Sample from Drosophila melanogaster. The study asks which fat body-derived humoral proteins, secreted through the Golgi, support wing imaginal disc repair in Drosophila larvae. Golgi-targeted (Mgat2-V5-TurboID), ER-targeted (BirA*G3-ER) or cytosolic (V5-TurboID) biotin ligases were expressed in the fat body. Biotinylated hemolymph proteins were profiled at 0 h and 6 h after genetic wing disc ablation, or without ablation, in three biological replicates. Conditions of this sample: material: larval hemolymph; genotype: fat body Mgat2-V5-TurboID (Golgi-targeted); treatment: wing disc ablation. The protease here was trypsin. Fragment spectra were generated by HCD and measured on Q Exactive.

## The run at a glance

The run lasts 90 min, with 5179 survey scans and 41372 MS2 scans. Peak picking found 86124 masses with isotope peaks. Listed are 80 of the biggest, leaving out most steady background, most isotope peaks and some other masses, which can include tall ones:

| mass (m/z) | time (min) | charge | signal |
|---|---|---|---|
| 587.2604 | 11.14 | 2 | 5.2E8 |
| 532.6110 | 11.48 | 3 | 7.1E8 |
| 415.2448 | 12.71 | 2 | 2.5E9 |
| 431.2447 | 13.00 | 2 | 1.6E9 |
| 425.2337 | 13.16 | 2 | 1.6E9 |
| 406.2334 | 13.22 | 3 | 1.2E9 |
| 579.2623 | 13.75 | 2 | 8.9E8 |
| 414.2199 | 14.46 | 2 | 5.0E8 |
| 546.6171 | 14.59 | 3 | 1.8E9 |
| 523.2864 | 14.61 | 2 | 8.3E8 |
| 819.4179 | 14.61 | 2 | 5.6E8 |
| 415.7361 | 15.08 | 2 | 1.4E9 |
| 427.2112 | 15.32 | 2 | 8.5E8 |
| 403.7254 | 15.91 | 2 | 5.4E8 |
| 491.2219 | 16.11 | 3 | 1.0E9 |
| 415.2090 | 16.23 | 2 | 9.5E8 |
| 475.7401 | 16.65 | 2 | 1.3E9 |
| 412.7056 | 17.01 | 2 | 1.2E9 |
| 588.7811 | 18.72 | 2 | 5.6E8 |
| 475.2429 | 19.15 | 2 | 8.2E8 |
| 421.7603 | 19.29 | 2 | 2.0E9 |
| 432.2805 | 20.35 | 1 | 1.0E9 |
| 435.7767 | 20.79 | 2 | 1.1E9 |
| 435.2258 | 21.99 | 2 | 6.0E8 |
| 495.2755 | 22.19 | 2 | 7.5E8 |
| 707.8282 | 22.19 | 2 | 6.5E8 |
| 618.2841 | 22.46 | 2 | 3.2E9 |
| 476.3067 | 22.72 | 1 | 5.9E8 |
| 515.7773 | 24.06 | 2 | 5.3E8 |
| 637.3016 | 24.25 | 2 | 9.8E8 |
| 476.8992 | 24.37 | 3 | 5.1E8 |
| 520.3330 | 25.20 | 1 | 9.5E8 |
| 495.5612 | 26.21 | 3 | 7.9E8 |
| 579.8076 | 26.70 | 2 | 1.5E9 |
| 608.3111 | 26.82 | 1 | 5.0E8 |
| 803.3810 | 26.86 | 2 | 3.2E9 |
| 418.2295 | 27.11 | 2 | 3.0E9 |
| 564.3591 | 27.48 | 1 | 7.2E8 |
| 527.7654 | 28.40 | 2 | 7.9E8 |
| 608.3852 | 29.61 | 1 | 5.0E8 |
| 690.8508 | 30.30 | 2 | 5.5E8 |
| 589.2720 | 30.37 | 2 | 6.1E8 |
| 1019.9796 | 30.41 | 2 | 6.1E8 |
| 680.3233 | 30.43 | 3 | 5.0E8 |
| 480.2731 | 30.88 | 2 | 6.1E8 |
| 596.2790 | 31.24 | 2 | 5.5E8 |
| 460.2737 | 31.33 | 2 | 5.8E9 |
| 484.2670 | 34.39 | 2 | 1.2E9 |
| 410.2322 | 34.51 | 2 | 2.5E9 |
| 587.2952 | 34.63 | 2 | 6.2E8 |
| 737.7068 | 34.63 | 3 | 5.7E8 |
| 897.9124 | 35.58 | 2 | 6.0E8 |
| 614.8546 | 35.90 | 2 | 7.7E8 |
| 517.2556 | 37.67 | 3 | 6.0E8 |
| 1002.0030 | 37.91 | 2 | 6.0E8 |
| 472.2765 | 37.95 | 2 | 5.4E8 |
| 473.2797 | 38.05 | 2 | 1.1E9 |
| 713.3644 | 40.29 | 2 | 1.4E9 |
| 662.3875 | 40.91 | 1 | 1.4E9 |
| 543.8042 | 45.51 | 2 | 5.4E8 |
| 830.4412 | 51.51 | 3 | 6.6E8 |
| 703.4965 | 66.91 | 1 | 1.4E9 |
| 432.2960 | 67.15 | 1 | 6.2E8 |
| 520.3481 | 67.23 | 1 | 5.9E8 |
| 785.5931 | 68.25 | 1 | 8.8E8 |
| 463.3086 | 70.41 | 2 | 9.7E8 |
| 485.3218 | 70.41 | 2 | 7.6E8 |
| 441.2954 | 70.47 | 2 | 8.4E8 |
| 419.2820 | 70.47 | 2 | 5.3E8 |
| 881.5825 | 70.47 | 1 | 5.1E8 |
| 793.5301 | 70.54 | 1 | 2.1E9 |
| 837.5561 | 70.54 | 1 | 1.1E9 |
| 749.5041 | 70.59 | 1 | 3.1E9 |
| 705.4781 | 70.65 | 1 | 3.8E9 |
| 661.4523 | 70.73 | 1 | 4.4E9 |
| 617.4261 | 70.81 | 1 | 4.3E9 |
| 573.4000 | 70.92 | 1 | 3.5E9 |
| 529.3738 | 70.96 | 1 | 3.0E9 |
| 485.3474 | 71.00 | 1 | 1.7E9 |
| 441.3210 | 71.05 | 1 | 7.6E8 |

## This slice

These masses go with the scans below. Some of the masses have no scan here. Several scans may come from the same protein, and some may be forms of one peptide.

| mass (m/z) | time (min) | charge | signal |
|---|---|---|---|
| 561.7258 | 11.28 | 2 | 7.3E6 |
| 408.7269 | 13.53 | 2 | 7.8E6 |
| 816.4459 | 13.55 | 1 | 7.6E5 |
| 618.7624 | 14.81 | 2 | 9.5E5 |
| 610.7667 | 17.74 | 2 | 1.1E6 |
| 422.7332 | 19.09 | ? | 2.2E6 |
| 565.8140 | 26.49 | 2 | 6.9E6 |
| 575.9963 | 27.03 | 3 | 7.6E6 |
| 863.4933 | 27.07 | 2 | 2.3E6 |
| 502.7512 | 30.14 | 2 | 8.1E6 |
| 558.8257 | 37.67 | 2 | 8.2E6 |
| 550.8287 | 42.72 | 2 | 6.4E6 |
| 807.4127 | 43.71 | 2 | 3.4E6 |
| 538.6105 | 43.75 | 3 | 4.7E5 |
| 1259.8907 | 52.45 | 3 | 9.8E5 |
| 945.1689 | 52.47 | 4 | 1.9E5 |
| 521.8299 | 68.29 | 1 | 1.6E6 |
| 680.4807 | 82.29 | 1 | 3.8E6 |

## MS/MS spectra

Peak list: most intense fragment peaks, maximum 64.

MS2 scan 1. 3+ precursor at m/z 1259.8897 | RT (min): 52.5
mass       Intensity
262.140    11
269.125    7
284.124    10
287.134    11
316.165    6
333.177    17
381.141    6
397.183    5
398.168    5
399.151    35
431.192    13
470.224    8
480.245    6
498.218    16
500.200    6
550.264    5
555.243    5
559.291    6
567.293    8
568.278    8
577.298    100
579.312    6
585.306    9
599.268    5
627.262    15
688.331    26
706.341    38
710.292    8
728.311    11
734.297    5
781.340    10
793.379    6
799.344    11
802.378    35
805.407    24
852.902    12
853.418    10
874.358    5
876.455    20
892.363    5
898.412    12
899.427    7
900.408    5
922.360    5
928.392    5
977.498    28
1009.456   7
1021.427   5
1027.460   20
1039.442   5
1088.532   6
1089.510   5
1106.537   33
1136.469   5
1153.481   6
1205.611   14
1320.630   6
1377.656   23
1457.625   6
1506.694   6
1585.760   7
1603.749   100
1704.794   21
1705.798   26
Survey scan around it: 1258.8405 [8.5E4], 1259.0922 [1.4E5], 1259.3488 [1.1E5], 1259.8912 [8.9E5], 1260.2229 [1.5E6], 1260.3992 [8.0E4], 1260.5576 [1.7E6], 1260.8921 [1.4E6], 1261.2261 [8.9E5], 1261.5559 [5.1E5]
First choice: GQTQGLC[+45.9877]GTFNSNTQDDFLTPEGDVETAVEPFADK
Posterior probability: 90%
Other possibilities: -
Identified fragments:
1603.749,y15
577.298,y5
706.341,y6
802.378,y15^2
399.151,internal PEGD
1106.537,y10
977.498,y9
688.331,y6-H2O
1705.798,y16+i
805.407,y7
1377.656,y13
1704.794,y16
876.455,y8
333.177,y3
498.218,internal PEGDV
627.262,internal PEGDVE
1205.611,y11
431.192,internal SNTQ
852.902,y16^2
287.134,b3
262.140,y2
284.124,internal PEG
585.306,b6
568.278,b6-NH3
567.293,b6-H2O
269.125,b3-H2O
316.165,internal PFA
1088.532,y10-H2O
1320.630,y12
793.379,y15-H2O^2
559.291,y5-H2O
1506.694,y14
1153.481,b11
480.245,y4
1089.510,y10-NH3
892.363,b9
1021.427,b10-H2O
397.183,b4-H2O
398.168,b4-NH3
874.358,b9-H2O
734.297,b7
1039.442,b10

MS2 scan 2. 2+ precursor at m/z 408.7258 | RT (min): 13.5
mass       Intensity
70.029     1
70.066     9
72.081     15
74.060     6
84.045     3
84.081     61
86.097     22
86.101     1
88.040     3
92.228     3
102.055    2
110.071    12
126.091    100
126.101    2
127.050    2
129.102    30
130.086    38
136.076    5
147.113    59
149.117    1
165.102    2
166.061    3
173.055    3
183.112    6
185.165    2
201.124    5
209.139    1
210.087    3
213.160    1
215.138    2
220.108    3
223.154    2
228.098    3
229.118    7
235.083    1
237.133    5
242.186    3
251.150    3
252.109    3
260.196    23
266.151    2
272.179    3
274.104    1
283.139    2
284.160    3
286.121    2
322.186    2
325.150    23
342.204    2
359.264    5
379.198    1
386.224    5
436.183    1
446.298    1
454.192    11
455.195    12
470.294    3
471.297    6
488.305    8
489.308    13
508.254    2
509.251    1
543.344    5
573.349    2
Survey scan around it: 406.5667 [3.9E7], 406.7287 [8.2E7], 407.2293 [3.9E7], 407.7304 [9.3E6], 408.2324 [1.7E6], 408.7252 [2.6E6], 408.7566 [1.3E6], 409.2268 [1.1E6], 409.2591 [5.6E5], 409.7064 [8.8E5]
First choice: DGTPSVIK
Posterior probability: 98%
Other possibilities: -
Identified fragments:
84.081,immonium K-NH3
147.113,y1
130.086,y1-NH3
129.102,y1-H2O
260.196,y2
86.097,immonium L/I
72.081,immonium V
70.066,immonium P
74.060,immonium T
359.264,y3
543.344,y5
242.186,y2-H2O
284.160,internal PSV
173.055,b2
88.040,a1
272.179,y5^2
266.151,internal PSV-H2O
342.204,y7-H2O^2
215.138,y4-NH3^2
274.104,b3
446.298,y4

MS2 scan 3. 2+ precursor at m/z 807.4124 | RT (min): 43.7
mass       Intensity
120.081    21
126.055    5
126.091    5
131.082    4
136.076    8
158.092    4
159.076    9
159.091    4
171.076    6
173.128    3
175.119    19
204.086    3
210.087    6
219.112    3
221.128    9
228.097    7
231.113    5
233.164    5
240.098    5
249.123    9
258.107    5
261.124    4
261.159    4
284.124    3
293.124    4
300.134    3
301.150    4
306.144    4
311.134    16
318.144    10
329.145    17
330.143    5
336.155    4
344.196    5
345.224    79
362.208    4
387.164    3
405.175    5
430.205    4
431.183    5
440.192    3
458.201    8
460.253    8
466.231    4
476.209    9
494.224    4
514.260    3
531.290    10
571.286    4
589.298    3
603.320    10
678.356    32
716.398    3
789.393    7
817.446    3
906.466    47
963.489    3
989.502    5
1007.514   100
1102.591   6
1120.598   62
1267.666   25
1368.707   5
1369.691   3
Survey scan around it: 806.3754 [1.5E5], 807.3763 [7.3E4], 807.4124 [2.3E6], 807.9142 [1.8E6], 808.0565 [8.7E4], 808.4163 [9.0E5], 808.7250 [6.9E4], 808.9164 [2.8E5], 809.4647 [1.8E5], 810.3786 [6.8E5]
First choice: ASSTFLTVEFADGIR
Posterior probability: 99%
Other possibilities: -
Identified fragments:
1007.514,y9
345.224,y3
1120.598,y10
906.466,y8
678.356,y6
1267.666,y11
120.081,immonium F
175.119,y1
329.145,b4-H2O
531.290,y5
318.144,internal STF-H2O
249.123,internal TF
159.076,b2
221.128,internal TF-CO
476.209,b5-H2O
460.253,y4
228.097,b3-H2O
789.393,y7-H2O
1102.591,y10-H2O
344.196,internal TFL-H2O
1368.707,y12
231.113,internal TF-H2O
233.164,internal FL-CO
989.502,y9-H2O
131.082,a2
261.159,internal FL
362.208,internal TFL
466.231,a5
494.224,b5
158.092,y1-NH3
336.155,internal STF
514.260,y5-NH3
219.112,internal FA
589.298,b6-H2O

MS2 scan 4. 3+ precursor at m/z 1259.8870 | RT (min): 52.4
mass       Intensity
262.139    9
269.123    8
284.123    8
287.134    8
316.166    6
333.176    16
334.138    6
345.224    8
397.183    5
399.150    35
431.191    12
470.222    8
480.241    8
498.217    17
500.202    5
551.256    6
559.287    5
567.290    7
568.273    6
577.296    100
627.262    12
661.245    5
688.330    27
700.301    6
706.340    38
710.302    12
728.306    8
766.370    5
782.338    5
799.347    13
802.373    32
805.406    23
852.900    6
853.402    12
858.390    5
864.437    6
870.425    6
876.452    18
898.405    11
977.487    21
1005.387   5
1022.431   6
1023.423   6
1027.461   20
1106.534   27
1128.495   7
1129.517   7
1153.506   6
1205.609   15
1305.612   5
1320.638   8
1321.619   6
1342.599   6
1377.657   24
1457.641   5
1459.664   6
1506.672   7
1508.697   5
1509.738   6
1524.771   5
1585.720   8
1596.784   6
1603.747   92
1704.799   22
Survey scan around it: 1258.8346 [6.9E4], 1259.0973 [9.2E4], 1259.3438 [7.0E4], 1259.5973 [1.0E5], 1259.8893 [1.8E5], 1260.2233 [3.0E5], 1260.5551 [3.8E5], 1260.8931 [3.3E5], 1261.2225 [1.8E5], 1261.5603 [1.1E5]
Same precursor as scan 1 and at about the same time. The peaks in common include that scan's y11, y12, y13, y14, y15, y15^2, y16 and y16^2.
First choice: GQTQGLC[+45.9877]GTFNSNTQDDFLTPEGDVETAVEPFADK
Posterior probability: 90%
Other possibilities: -
Identified fragments:
577.296,y5
1603.747,y15
706.340,y6
399.150,internal PEGD
802.373,y15^2
688.330,y6-H2O
1106.534,y10
1377.657,y13
805.406,y7
1704.799,y16
977.487,y9
876.452,y8
498.217,internal PEGDV
333.176,y3
1205.609,y11
431.191,internal SNTQ
853.402,y16^2+i
627.262,internal PEGDVE
262.139,y2
480.241,y4
287.134,b3
1320.638,y12
284.123,internal PEG
269.123,b3-H2O
1585.720,y15-H2O
567.290,b6-H2O
1506.672,y14
316.166,internal PFA
568.273,b6-NH3
334.138,internal FAD
1153.506,y21-NH3^2
852.900,y16^2
397.183,b4-H2O
559.287,y5-H2O

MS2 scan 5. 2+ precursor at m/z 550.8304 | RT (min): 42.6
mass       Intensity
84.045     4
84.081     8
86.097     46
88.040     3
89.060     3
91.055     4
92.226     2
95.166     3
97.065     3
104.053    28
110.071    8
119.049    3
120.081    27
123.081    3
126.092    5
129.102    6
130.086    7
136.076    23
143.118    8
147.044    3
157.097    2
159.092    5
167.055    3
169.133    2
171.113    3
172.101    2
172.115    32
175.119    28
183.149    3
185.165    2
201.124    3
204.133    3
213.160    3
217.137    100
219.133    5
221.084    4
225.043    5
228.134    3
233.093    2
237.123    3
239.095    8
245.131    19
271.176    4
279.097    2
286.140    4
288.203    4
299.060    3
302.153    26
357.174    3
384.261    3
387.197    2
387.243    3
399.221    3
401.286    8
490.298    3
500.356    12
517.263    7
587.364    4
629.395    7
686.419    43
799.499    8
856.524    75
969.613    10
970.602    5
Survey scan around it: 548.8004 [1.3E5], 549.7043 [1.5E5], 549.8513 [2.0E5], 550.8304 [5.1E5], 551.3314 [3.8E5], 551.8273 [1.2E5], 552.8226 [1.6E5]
First choice: MLGLGEVLIR
Posterior probability: 99%
Other possibilities: -
Identified fragments:
217.137,a2
856.524,y8
86.097,immonium L/I
686.419,y6
104.053,immonium M
175.119,y1
302.153,b3
245.131,b2
500.356,y4
969.613,y9
799.499,y7
143.118,internal LG-CO
401.286,y3
629.395,y5
84.045,immonium E-H2O
288.203,y2
286.140,internal GEV
271.176,y2-NH3
384.261,y3-NH3
213.160,internal VL
171.113,internal LG
399.221,internal LGEV
228.134,internal GLG
357.174,internal GLGE
185.165,internal VL-CO

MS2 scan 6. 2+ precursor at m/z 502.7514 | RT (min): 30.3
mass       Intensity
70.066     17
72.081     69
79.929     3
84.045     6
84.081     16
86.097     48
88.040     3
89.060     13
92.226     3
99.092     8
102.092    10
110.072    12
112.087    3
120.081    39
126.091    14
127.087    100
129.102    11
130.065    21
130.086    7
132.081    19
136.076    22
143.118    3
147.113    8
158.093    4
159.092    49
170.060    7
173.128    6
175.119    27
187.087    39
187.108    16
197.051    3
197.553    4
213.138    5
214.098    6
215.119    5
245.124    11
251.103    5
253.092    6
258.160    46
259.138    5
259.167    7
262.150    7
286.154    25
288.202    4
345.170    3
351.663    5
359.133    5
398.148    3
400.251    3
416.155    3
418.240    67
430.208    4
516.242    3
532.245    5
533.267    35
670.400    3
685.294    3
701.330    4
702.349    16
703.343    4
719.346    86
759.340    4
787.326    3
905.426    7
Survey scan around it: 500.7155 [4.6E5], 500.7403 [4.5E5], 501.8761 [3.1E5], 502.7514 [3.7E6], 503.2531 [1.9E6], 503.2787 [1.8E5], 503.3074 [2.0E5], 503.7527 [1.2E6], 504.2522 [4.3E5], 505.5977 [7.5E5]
First choice: VWWDGVSR
Posterior probability: 99%
Other possibilities: -
Identified fragments:
719.346,y6
72.081,immonium V
418.240,y4
159.092,immonium W
258.160,a2
533.267,y5
175.119,y1
286.154,b2
187.108,internal VS
245.124,y2-NH3
262.150,y2
905.426,y7
359.133,internal WDG
351.663,y6-NH3^2
158.093,y1-NH3
701.330,y6-H2O
516.242,y5-NH3
112.087,immonium R-NH3
88.040,immonium D

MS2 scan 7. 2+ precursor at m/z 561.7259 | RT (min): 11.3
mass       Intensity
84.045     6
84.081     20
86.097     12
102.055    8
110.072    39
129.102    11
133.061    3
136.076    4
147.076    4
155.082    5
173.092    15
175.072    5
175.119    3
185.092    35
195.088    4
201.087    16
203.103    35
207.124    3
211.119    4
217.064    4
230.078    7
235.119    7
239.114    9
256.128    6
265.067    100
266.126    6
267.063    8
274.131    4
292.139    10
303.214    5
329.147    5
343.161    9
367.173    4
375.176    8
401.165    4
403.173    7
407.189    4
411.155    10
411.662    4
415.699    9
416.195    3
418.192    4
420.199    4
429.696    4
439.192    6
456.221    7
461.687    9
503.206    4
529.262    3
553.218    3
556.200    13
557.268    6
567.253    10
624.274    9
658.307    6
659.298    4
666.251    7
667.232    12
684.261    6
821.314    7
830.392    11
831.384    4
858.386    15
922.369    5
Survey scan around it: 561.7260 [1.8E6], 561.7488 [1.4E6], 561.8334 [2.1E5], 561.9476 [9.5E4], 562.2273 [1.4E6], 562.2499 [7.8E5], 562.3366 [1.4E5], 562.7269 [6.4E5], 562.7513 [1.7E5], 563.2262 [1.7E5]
First choice: AETHQGPHPC[+45.9877]
Posterior probability: 85%
Other possibilities: something else (confidence 15%)
Identified fragments:
265.067,y2
110.072,immonium H
201.087,b2
173.092,a2
858.386,b8
556.200,y5
667.232,y6-NH3
830.392,a8
567.253,b5
292.139,internal GPH
239.114,internal TH
461.687,y8^2
624.274,b6
102.055,immonium E
821.314,y7
235.119,internal PH
439.192,b4
84.045,immonium E-H2O
684.261,y6
266.126,internal HQ
922.369,y8
155.082,internal GP
420.199,internal HQGP
367.173,internal THQ
429.696,b8^2
211.119,internal TH-CO
553.218,precursor-NH3^2
207.124,internal PH-CO

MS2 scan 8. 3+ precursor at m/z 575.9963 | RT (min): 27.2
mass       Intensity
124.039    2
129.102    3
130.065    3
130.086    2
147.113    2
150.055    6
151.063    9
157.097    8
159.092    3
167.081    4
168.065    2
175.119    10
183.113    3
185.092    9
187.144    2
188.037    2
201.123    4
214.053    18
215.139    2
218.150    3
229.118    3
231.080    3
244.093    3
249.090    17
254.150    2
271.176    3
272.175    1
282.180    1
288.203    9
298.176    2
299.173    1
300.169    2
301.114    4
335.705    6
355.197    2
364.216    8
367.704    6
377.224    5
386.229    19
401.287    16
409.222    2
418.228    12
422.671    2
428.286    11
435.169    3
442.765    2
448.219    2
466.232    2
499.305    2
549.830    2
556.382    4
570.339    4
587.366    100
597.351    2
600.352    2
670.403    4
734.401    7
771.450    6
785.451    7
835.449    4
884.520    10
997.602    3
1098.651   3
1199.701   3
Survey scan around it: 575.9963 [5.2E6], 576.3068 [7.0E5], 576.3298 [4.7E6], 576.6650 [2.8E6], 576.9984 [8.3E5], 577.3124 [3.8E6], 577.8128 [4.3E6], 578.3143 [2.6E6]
First choice: LDQGLTTIVNDKPIAK
Posterior probability: 99%
Other possibilities: -
Identified fragments:
428.286,y4
884.520,y8
785.451,y7
556.382,y5
201.123,a2
218.150,y2
997.602,y9
229.118,b2
1199.701,y11
1098.651,y10
129.102,y1-H2O
600.352,y11^2
147.113,y1
130.086,y1-NH3
442.765,y8^2
549.830,y10^2
499.305,y9^2

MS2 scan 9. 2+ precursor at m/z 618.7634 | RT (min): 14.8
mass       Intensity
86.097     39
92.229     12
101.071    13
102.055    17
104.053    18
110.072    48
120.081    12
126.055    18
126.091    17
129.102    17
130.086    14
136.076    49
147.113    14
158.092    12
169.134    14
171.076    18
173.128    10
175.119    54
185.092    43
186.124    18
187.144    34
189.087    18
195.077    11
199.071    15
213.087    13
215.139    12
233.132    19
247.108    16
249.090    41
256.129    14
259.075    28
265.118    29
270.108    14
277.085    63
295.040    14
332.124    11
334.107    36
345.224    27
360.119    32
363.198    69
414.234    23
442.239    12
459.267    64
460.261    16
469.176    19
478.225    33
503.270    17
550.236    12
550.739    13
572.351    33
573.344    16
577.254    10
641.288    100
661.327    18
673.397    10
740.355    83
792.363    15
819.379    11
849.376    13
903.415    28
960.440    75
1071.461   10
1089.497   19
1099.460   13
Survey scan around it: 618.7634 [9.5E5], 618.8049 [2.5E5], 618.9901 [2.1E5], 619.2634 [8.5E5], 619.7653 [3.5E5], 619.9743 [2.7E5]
First choice: M[+15.9949]EGYVYDTSR
Posterior probability: 99%
Other possibilities: -
Identified fragments:
641.288,y5
740.355,y6
960.440,y8
363.198,y3
277.085,b2
175.119,y1
136.076,immonium Y
249.090,a2
334.107,b3
478.225,y4
259.075,b2-H2O
903.415,y7
171.076,internal TS-H2O
104.053,immonium M
189.087,internal TS
102.055,immonium E
270.108,b3-CH4SO
213.087,b2-CH4SO
158.092,y1-NH3

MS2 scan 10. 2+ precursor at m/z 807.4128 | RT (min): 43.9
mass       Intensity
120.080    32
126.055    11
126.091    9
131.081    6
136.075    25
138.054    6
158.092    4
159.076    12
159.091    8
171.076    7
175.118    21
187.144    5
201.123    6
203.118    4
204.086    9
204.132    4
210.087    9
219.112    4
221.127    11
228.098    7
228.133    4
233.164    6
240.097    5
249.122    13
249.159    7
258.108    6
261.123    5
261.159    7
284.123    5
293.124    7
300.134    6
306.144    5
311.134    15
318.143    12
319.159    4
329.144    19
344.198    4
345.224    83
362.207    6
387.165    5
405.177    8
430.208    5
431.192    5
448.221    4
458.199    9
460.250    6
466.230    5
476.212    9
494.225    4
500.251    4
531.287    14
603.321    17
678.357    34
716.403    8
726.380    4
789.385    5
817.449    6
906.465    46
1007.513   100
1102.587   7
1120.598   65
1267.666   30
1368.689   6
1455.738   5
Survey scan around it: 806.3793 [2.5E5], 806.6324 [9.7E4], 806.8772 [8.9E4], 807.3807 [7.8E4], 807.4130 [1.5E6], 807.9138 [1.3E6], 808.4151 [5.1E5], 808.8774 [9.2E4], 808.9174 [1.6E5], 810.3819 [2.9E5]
Same precursor as scan 3 and at about the same time. The peaks in common include scan 3's y3, y4, y5, y6, y8, y9, y10 and y11.
First choice: ASSTFLTVEFADGIR
Posterior probability: 99%
Other possibilities: -
Identified fragments:
1007.513,y9
345.224,y3
1120.598,y10
906.465,y8
678.357,y6
120.080,immonium F
1267.666,y11
175.118,y1
329.144,b4-H2O
531.287,y5
249.122,internal TF
159.076,b2
221.127,internal TF-CO
476.212,b5-H2O
228.098,b3-H2O
1102.587,y10-H2O
261.159,internal FL
131.081,a2
233.164,internal FL-CO
201.123,internal TV
460.250,y4
362.207,internal TFL
466.230,a5
789.385,y7-H2O
1455.738,y13
158.092,y1-NH3
494.225,b5
344.198,internal TFL-H2O
219.112,internal FA

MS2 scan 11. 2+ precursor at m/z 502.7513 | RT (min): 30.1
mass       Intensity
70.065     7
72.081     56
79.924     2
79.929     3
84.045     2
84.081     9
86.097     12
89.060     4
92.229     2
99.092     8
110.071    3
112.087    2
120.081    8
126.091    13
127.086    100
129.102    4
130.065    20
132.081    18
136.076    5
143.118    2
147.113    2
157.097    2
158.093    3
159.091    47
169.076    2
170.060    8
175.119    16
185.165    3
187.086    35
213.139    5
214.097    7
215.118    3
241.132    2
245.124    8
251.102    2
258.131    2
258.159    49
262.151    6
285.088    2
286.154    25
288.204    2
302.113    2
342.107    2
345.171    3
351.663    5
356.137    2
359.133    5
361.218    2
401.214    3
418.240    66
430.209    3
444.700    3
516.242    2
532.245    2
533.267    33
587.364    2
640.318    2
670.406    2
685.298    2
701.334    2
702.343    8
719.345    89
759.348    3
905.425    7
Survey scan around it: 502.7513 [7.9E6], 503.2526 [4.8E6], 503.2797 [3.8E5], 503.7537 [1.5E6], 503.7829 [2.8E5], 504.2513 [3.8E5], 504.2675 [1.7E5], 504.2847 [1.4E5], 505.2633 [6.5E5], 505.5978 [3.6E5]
Same precursor as scan 6 and at about the same time. Recurring here: scan 6's b2, y1, y2, y4, y5, y6 and y7.
First choice: VWWDGVSR
Posterior probability: 99%
Other possibilities: -
Identified fragments:
719.345,y6
418.240,y4
72.081,immonium V
258.159,a2
159.091,immonium W
533.267,y5
286.154,b2
175.119,y1
245.124,y2-NH3
905.425,y7
262.151,y2
351.663,y6-NH3^2
359.133,internal WDG
129.102,internal GV-CO
158.093,y1-NH3
444.700,y7-NH3^2
401.214,y4-NH3
516.242,y5-NH3
361.218,y3
701.334,y6-H2O
302.113,internal WD
112.087,immonium R-NH3
157.097,internal GV
258.131,y5-H2O^2

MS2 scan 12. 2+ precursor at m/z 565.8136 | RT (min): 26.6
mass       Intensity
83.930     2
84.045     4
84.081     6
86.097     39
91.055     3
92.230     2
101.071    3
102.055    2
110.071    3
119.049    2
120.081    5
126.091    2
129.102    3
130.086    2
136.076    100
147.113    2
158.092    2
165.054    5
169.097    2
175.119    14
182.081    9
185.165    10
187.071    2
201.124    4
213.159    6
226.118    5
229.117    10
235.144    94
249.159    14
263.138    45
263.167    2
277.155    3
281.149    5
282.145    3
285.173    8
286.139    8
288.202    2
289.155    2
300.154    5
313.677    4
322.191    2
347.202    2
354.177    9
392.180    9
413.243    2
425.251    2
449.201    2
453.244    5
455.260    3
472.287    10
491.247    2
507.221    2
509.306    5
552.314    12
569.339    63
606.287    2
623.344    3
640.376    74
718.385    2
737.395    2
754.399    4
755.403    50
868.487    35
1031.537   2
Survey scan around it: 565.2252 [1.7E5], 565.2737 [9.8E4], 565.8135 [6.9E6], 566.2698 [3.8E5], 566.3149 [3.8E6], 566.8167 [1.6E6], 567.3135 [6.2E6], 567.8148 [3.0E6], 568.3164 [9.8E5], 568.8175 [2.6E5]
First choice: VYIDAPPSLR
Posterior probability: 99%
Other possibilities: -
Identified fragments:
136.076,immonium Y
235.144,a2
640.376,y6
569.339,y5
755.403,y7
263.138,b2
86.097,immonium L/I
868.487,y8
249.159,internal YI-CO
175.119,y1
552.314,y5-NH3
229.117,internal ID
472.287,y4
392.180,internal YID
285.173,y5^2
300.154,internal IDA
201.124,internal SL
623.344,y6-NH3
277.155,internal YI
455.260,y4-NH3
282.145,internal PPS
169.097,internal AP
288.202,y2
158.092,y1-NH3
491.247,b4
737.395,y7-H2O
187.071,internal DA

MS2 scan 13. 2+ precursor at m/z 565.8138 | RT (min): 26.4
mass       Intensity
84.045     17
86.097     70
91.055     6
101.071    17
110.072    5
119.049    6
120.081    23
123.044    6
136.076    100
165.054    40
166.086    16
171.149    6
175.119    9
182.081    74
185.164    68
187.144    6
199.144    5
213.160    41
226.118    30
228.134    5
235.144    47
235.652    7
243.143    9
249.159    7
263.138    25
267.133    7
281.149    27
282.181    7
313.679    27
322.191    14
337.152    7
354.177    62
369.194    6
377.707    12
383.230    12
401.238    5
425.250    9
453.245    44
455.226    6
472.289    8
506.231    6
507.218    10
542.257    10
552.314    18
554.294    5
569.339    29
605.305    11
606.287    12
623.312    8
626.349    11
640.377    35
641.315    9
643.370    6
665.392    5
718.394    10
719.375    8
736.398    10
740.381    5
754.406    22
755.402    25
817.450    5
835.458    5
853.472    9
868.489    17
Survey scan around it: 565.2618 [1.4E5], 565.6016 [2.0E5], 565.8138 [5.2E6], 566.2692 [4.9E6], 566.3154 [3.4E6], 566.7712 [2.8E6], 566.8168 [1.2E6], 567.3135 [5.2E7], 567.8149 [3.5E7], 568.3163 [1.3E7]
Same precursor as scan 12 and at about the same time. Shared peaks include scan 12's b2, y1, y4, y5, y6, y7 and y8.
First choice: VYIDAPPSLR
Posterior probability: 99%
Other possibilities: -
Identified fragments:
136.076,immonium Y
86.097,immonium L/I
235.144,a2
640.377,y6
569.339,y5
263.138,b2
755.402,y7
552.314,y5-NH3
868.489,y8
175.119,y1
472.289,y4

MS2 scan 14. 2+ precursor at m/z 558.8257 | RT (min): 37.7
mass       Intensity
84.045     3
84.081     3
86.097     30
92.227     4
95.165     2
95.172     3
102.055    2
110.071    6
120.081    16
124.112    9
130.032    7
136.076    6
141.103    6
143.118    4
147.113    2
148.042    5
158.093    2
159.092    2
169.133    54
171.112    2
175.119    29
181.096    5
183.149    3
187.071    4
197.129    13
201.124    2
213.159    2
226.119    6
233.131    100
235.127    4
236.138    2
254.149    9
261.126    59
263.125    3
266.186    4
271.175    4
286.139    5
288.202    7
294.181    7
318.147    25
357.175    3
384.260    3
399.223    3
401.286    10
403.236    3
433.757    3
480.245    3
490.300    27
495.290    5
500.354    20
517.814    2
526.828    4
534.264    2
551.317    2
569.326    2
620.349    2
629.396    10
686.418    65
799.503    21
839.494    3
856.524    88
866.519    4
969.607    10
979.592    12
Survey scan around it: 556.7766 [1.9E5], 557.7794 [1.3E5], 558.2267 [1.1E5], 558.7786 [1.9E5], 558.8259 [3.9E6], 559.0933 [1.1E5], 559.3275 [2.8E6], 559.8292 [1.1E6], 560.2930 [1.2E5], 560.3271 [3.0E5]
Against scan 5, this peptide measures about 15.99 Da heavier. Shared peaks include that scan's y2, y3, y4, y5, y6, y7, y8 and y9. Shifted by that mass: scan 5's b2 to 261.126, b3 to 318.147.
First choice: M[+15.9949]LGLGEVLIR
Posterior probability: 99%
Other possibilities: -
Identified fragments:
233.131,a2
856.524,y8
686.418,y6
261.126,b2
86.097,immonium L/I
175.119,y1
318.147,b3
799.503,y7
500.354,y4
197.129,b2-CH4SO
629.396,y5
969.607,y9
401.286,y3
254.149,b3-CH4SO
288.202,y2
286.139,internal GEV
526.828,precursor-CH4SO^2
271.175,y2-NH3
187.071,internal GE
143.118,internal LG-CO
84.045,immonium E-H2O
384.260,y3-NH3
839.494,y8-NH3
399.223,internal LGEV
357.175,internal GLGE
158.093,y1-NH3
102.055,immonium E
171.112,internal LG
213.159,internal VL

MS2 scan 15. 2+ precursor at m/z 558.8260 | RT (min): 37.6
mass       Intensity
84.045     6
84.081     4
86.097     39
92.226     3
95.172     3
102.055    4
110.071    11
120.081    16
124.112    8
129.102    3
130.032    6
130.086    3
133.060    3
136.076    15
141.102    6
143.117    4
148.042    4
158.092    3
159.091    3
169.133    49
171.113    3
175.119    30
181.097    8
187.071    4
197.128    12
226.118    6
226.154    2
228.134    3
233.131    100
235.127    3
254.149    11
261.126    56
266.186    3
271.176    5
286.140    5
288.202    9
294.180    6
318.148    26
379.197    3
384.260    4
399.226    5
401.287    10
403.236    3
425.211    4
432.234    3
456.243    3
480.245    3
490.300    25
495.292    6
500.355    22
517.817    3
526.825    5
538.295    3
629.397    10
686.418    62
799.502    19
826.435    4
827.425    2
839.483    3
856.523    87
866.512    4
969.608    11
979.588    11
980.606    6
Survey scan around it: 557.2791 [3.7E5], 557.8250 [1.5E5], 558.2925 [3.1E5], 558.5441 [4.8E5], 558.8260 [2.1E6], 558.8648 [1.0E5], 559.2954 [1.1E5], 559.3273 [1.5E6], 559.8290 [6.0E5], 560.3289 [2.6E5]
Same precursor as scan 14 and at about the same time. The peaks in common include scan 14's y2, y3, y4, y5, y6, y7, y8 and y9.
First choice: M[+15.9949]LGLGEVLIR
Posterior probability: 99%
Other possibilities: -
Identified fragments:
233.131,a2
856.523,y8
686.418,y6
261.126,b2
86.097,immonium L/I
175.119,y1
318.148,b3
500.355,y4
799.502,y7
197.128,b2-CH4SO
969.608,y9
254.149,b3-CH4SO
401.287,y3
629.397,y5
288.202,y2
84.045,immonium E-H2O
286.140,internal GEV
271.176,y2-NH3
526.825,precursor-CH4SO^2
399.226,internal LGEV
143.117,internal LG-CO
187.071,internal GE
384.260,y3-NH3
102.055,immonium E
158.092,y1-NH3
171.113,internal LG
228.134,internal GLG

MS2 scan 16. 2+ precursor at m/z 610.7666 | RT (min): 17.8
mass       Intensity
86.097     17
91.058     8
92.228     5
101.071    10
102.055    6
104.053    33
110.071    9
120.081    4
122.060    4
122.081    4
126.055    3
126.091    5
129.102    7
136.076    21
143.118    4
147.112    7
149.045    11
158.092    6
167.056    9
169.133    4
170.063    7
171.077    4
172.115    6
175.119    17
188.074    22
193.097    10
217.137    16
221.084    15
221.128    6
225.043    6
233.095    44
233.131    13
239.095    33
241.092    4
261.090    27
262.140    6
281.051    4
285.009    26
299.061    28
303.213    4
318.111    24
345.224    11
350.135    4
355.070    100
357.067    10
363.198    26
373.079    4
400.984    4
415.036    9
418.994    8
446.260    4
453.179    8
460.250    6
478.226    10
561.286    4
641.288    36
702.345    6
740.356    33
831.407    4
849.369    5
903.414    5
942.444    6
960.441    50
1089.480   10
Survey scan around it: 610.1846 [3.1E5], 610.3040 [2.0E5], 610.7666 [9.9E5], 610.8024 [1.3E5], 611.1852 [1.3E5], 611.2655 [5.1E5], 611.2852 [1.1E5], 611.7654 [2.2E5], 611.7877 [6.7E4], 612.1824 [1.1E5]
Compared with scan 9, this peptide measures about 15.99 Da lighter. Recurring here: that scan's y1, y3, y4, y5, y6, y7 and y8. Shifted by that mass: scan 9's b2 to 261.090, b3 to 318.111.
First choice: MEGYVYDTSR
Posterior probability: 99%
Other possibilities: -
Identified fragments:
960.441,y8
233.095,a2
641.288,y5
104.053,immonium M
740.356,y6
261.090,b2
363.198,y3
318.111,b3
136.076,immonium Y
175.119,y1
1089.480,y9
478.226,y4
158.092,y1-NH3
102.055,immonium E
903.414,y7
350.135,internal EGY

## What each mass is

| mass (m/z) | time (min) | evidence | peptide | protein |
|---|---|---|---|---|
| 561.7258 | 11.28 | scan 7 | AETHQGPHPC[+45.9877] | Hml |
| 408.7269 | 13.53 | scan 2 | DGTPSVIK | Hml |
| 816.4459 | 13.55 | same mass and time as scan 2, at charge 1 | DGTPSVIK | Hml |
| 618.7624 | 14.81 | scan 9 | M[+15.9949]EGYVYDTSR | Hml |
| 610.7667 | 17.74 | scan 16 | MEGYVYDTSR | Hml |
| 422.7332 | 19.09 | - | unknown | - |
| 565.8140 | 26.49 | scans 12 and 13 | VYIDAPPSLR | Hml |
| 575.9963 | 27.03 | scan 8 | LDQGLTTIVNDKPIAK | Hml |
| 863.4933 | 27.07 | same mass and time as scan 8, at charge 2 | LDQGLTTIVNDKPIAK | Hml |
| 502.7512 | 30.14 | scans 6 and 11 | VWWDGVSR | Hml |
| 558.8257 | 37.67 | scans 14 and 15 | M[+15.9949]LGLGEVLIR | Hml |
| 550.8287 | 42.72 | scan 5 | MLGLGEVLIR | Hml |
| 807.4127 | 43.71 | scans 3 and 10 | ASSTFLTVEFADGIR | Hml |
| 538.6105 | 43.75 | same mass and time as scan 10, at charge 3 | ASSTFLTVEFADGIR | Hml |
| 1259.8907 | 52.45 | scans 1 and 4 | GQTQGLC[+45.9877]GTFNSNTQDDFLTPEGDVETAVEPFADK | Hml |
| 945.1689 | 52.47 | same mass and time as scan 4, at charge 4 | GQTQGLC[+45.9877]GTFNSNTQDDFLTPEGDVETAVEPFADK | Hml |
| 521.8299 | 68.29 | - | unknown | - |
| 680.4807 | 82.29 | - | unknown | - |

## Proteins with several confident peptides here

- Scans 1, 2, 3, 4, 5, 6, 7, 8, 9, 10, 11, 12, 13, 14, 15 and 16: 9 peptides of Hemolectin, isoform A (Hml, Q9VU94). These scans cover residues 922-945, 949-958, 960-1027, 1038-1047 and 1280-1289 of its 3843 residues.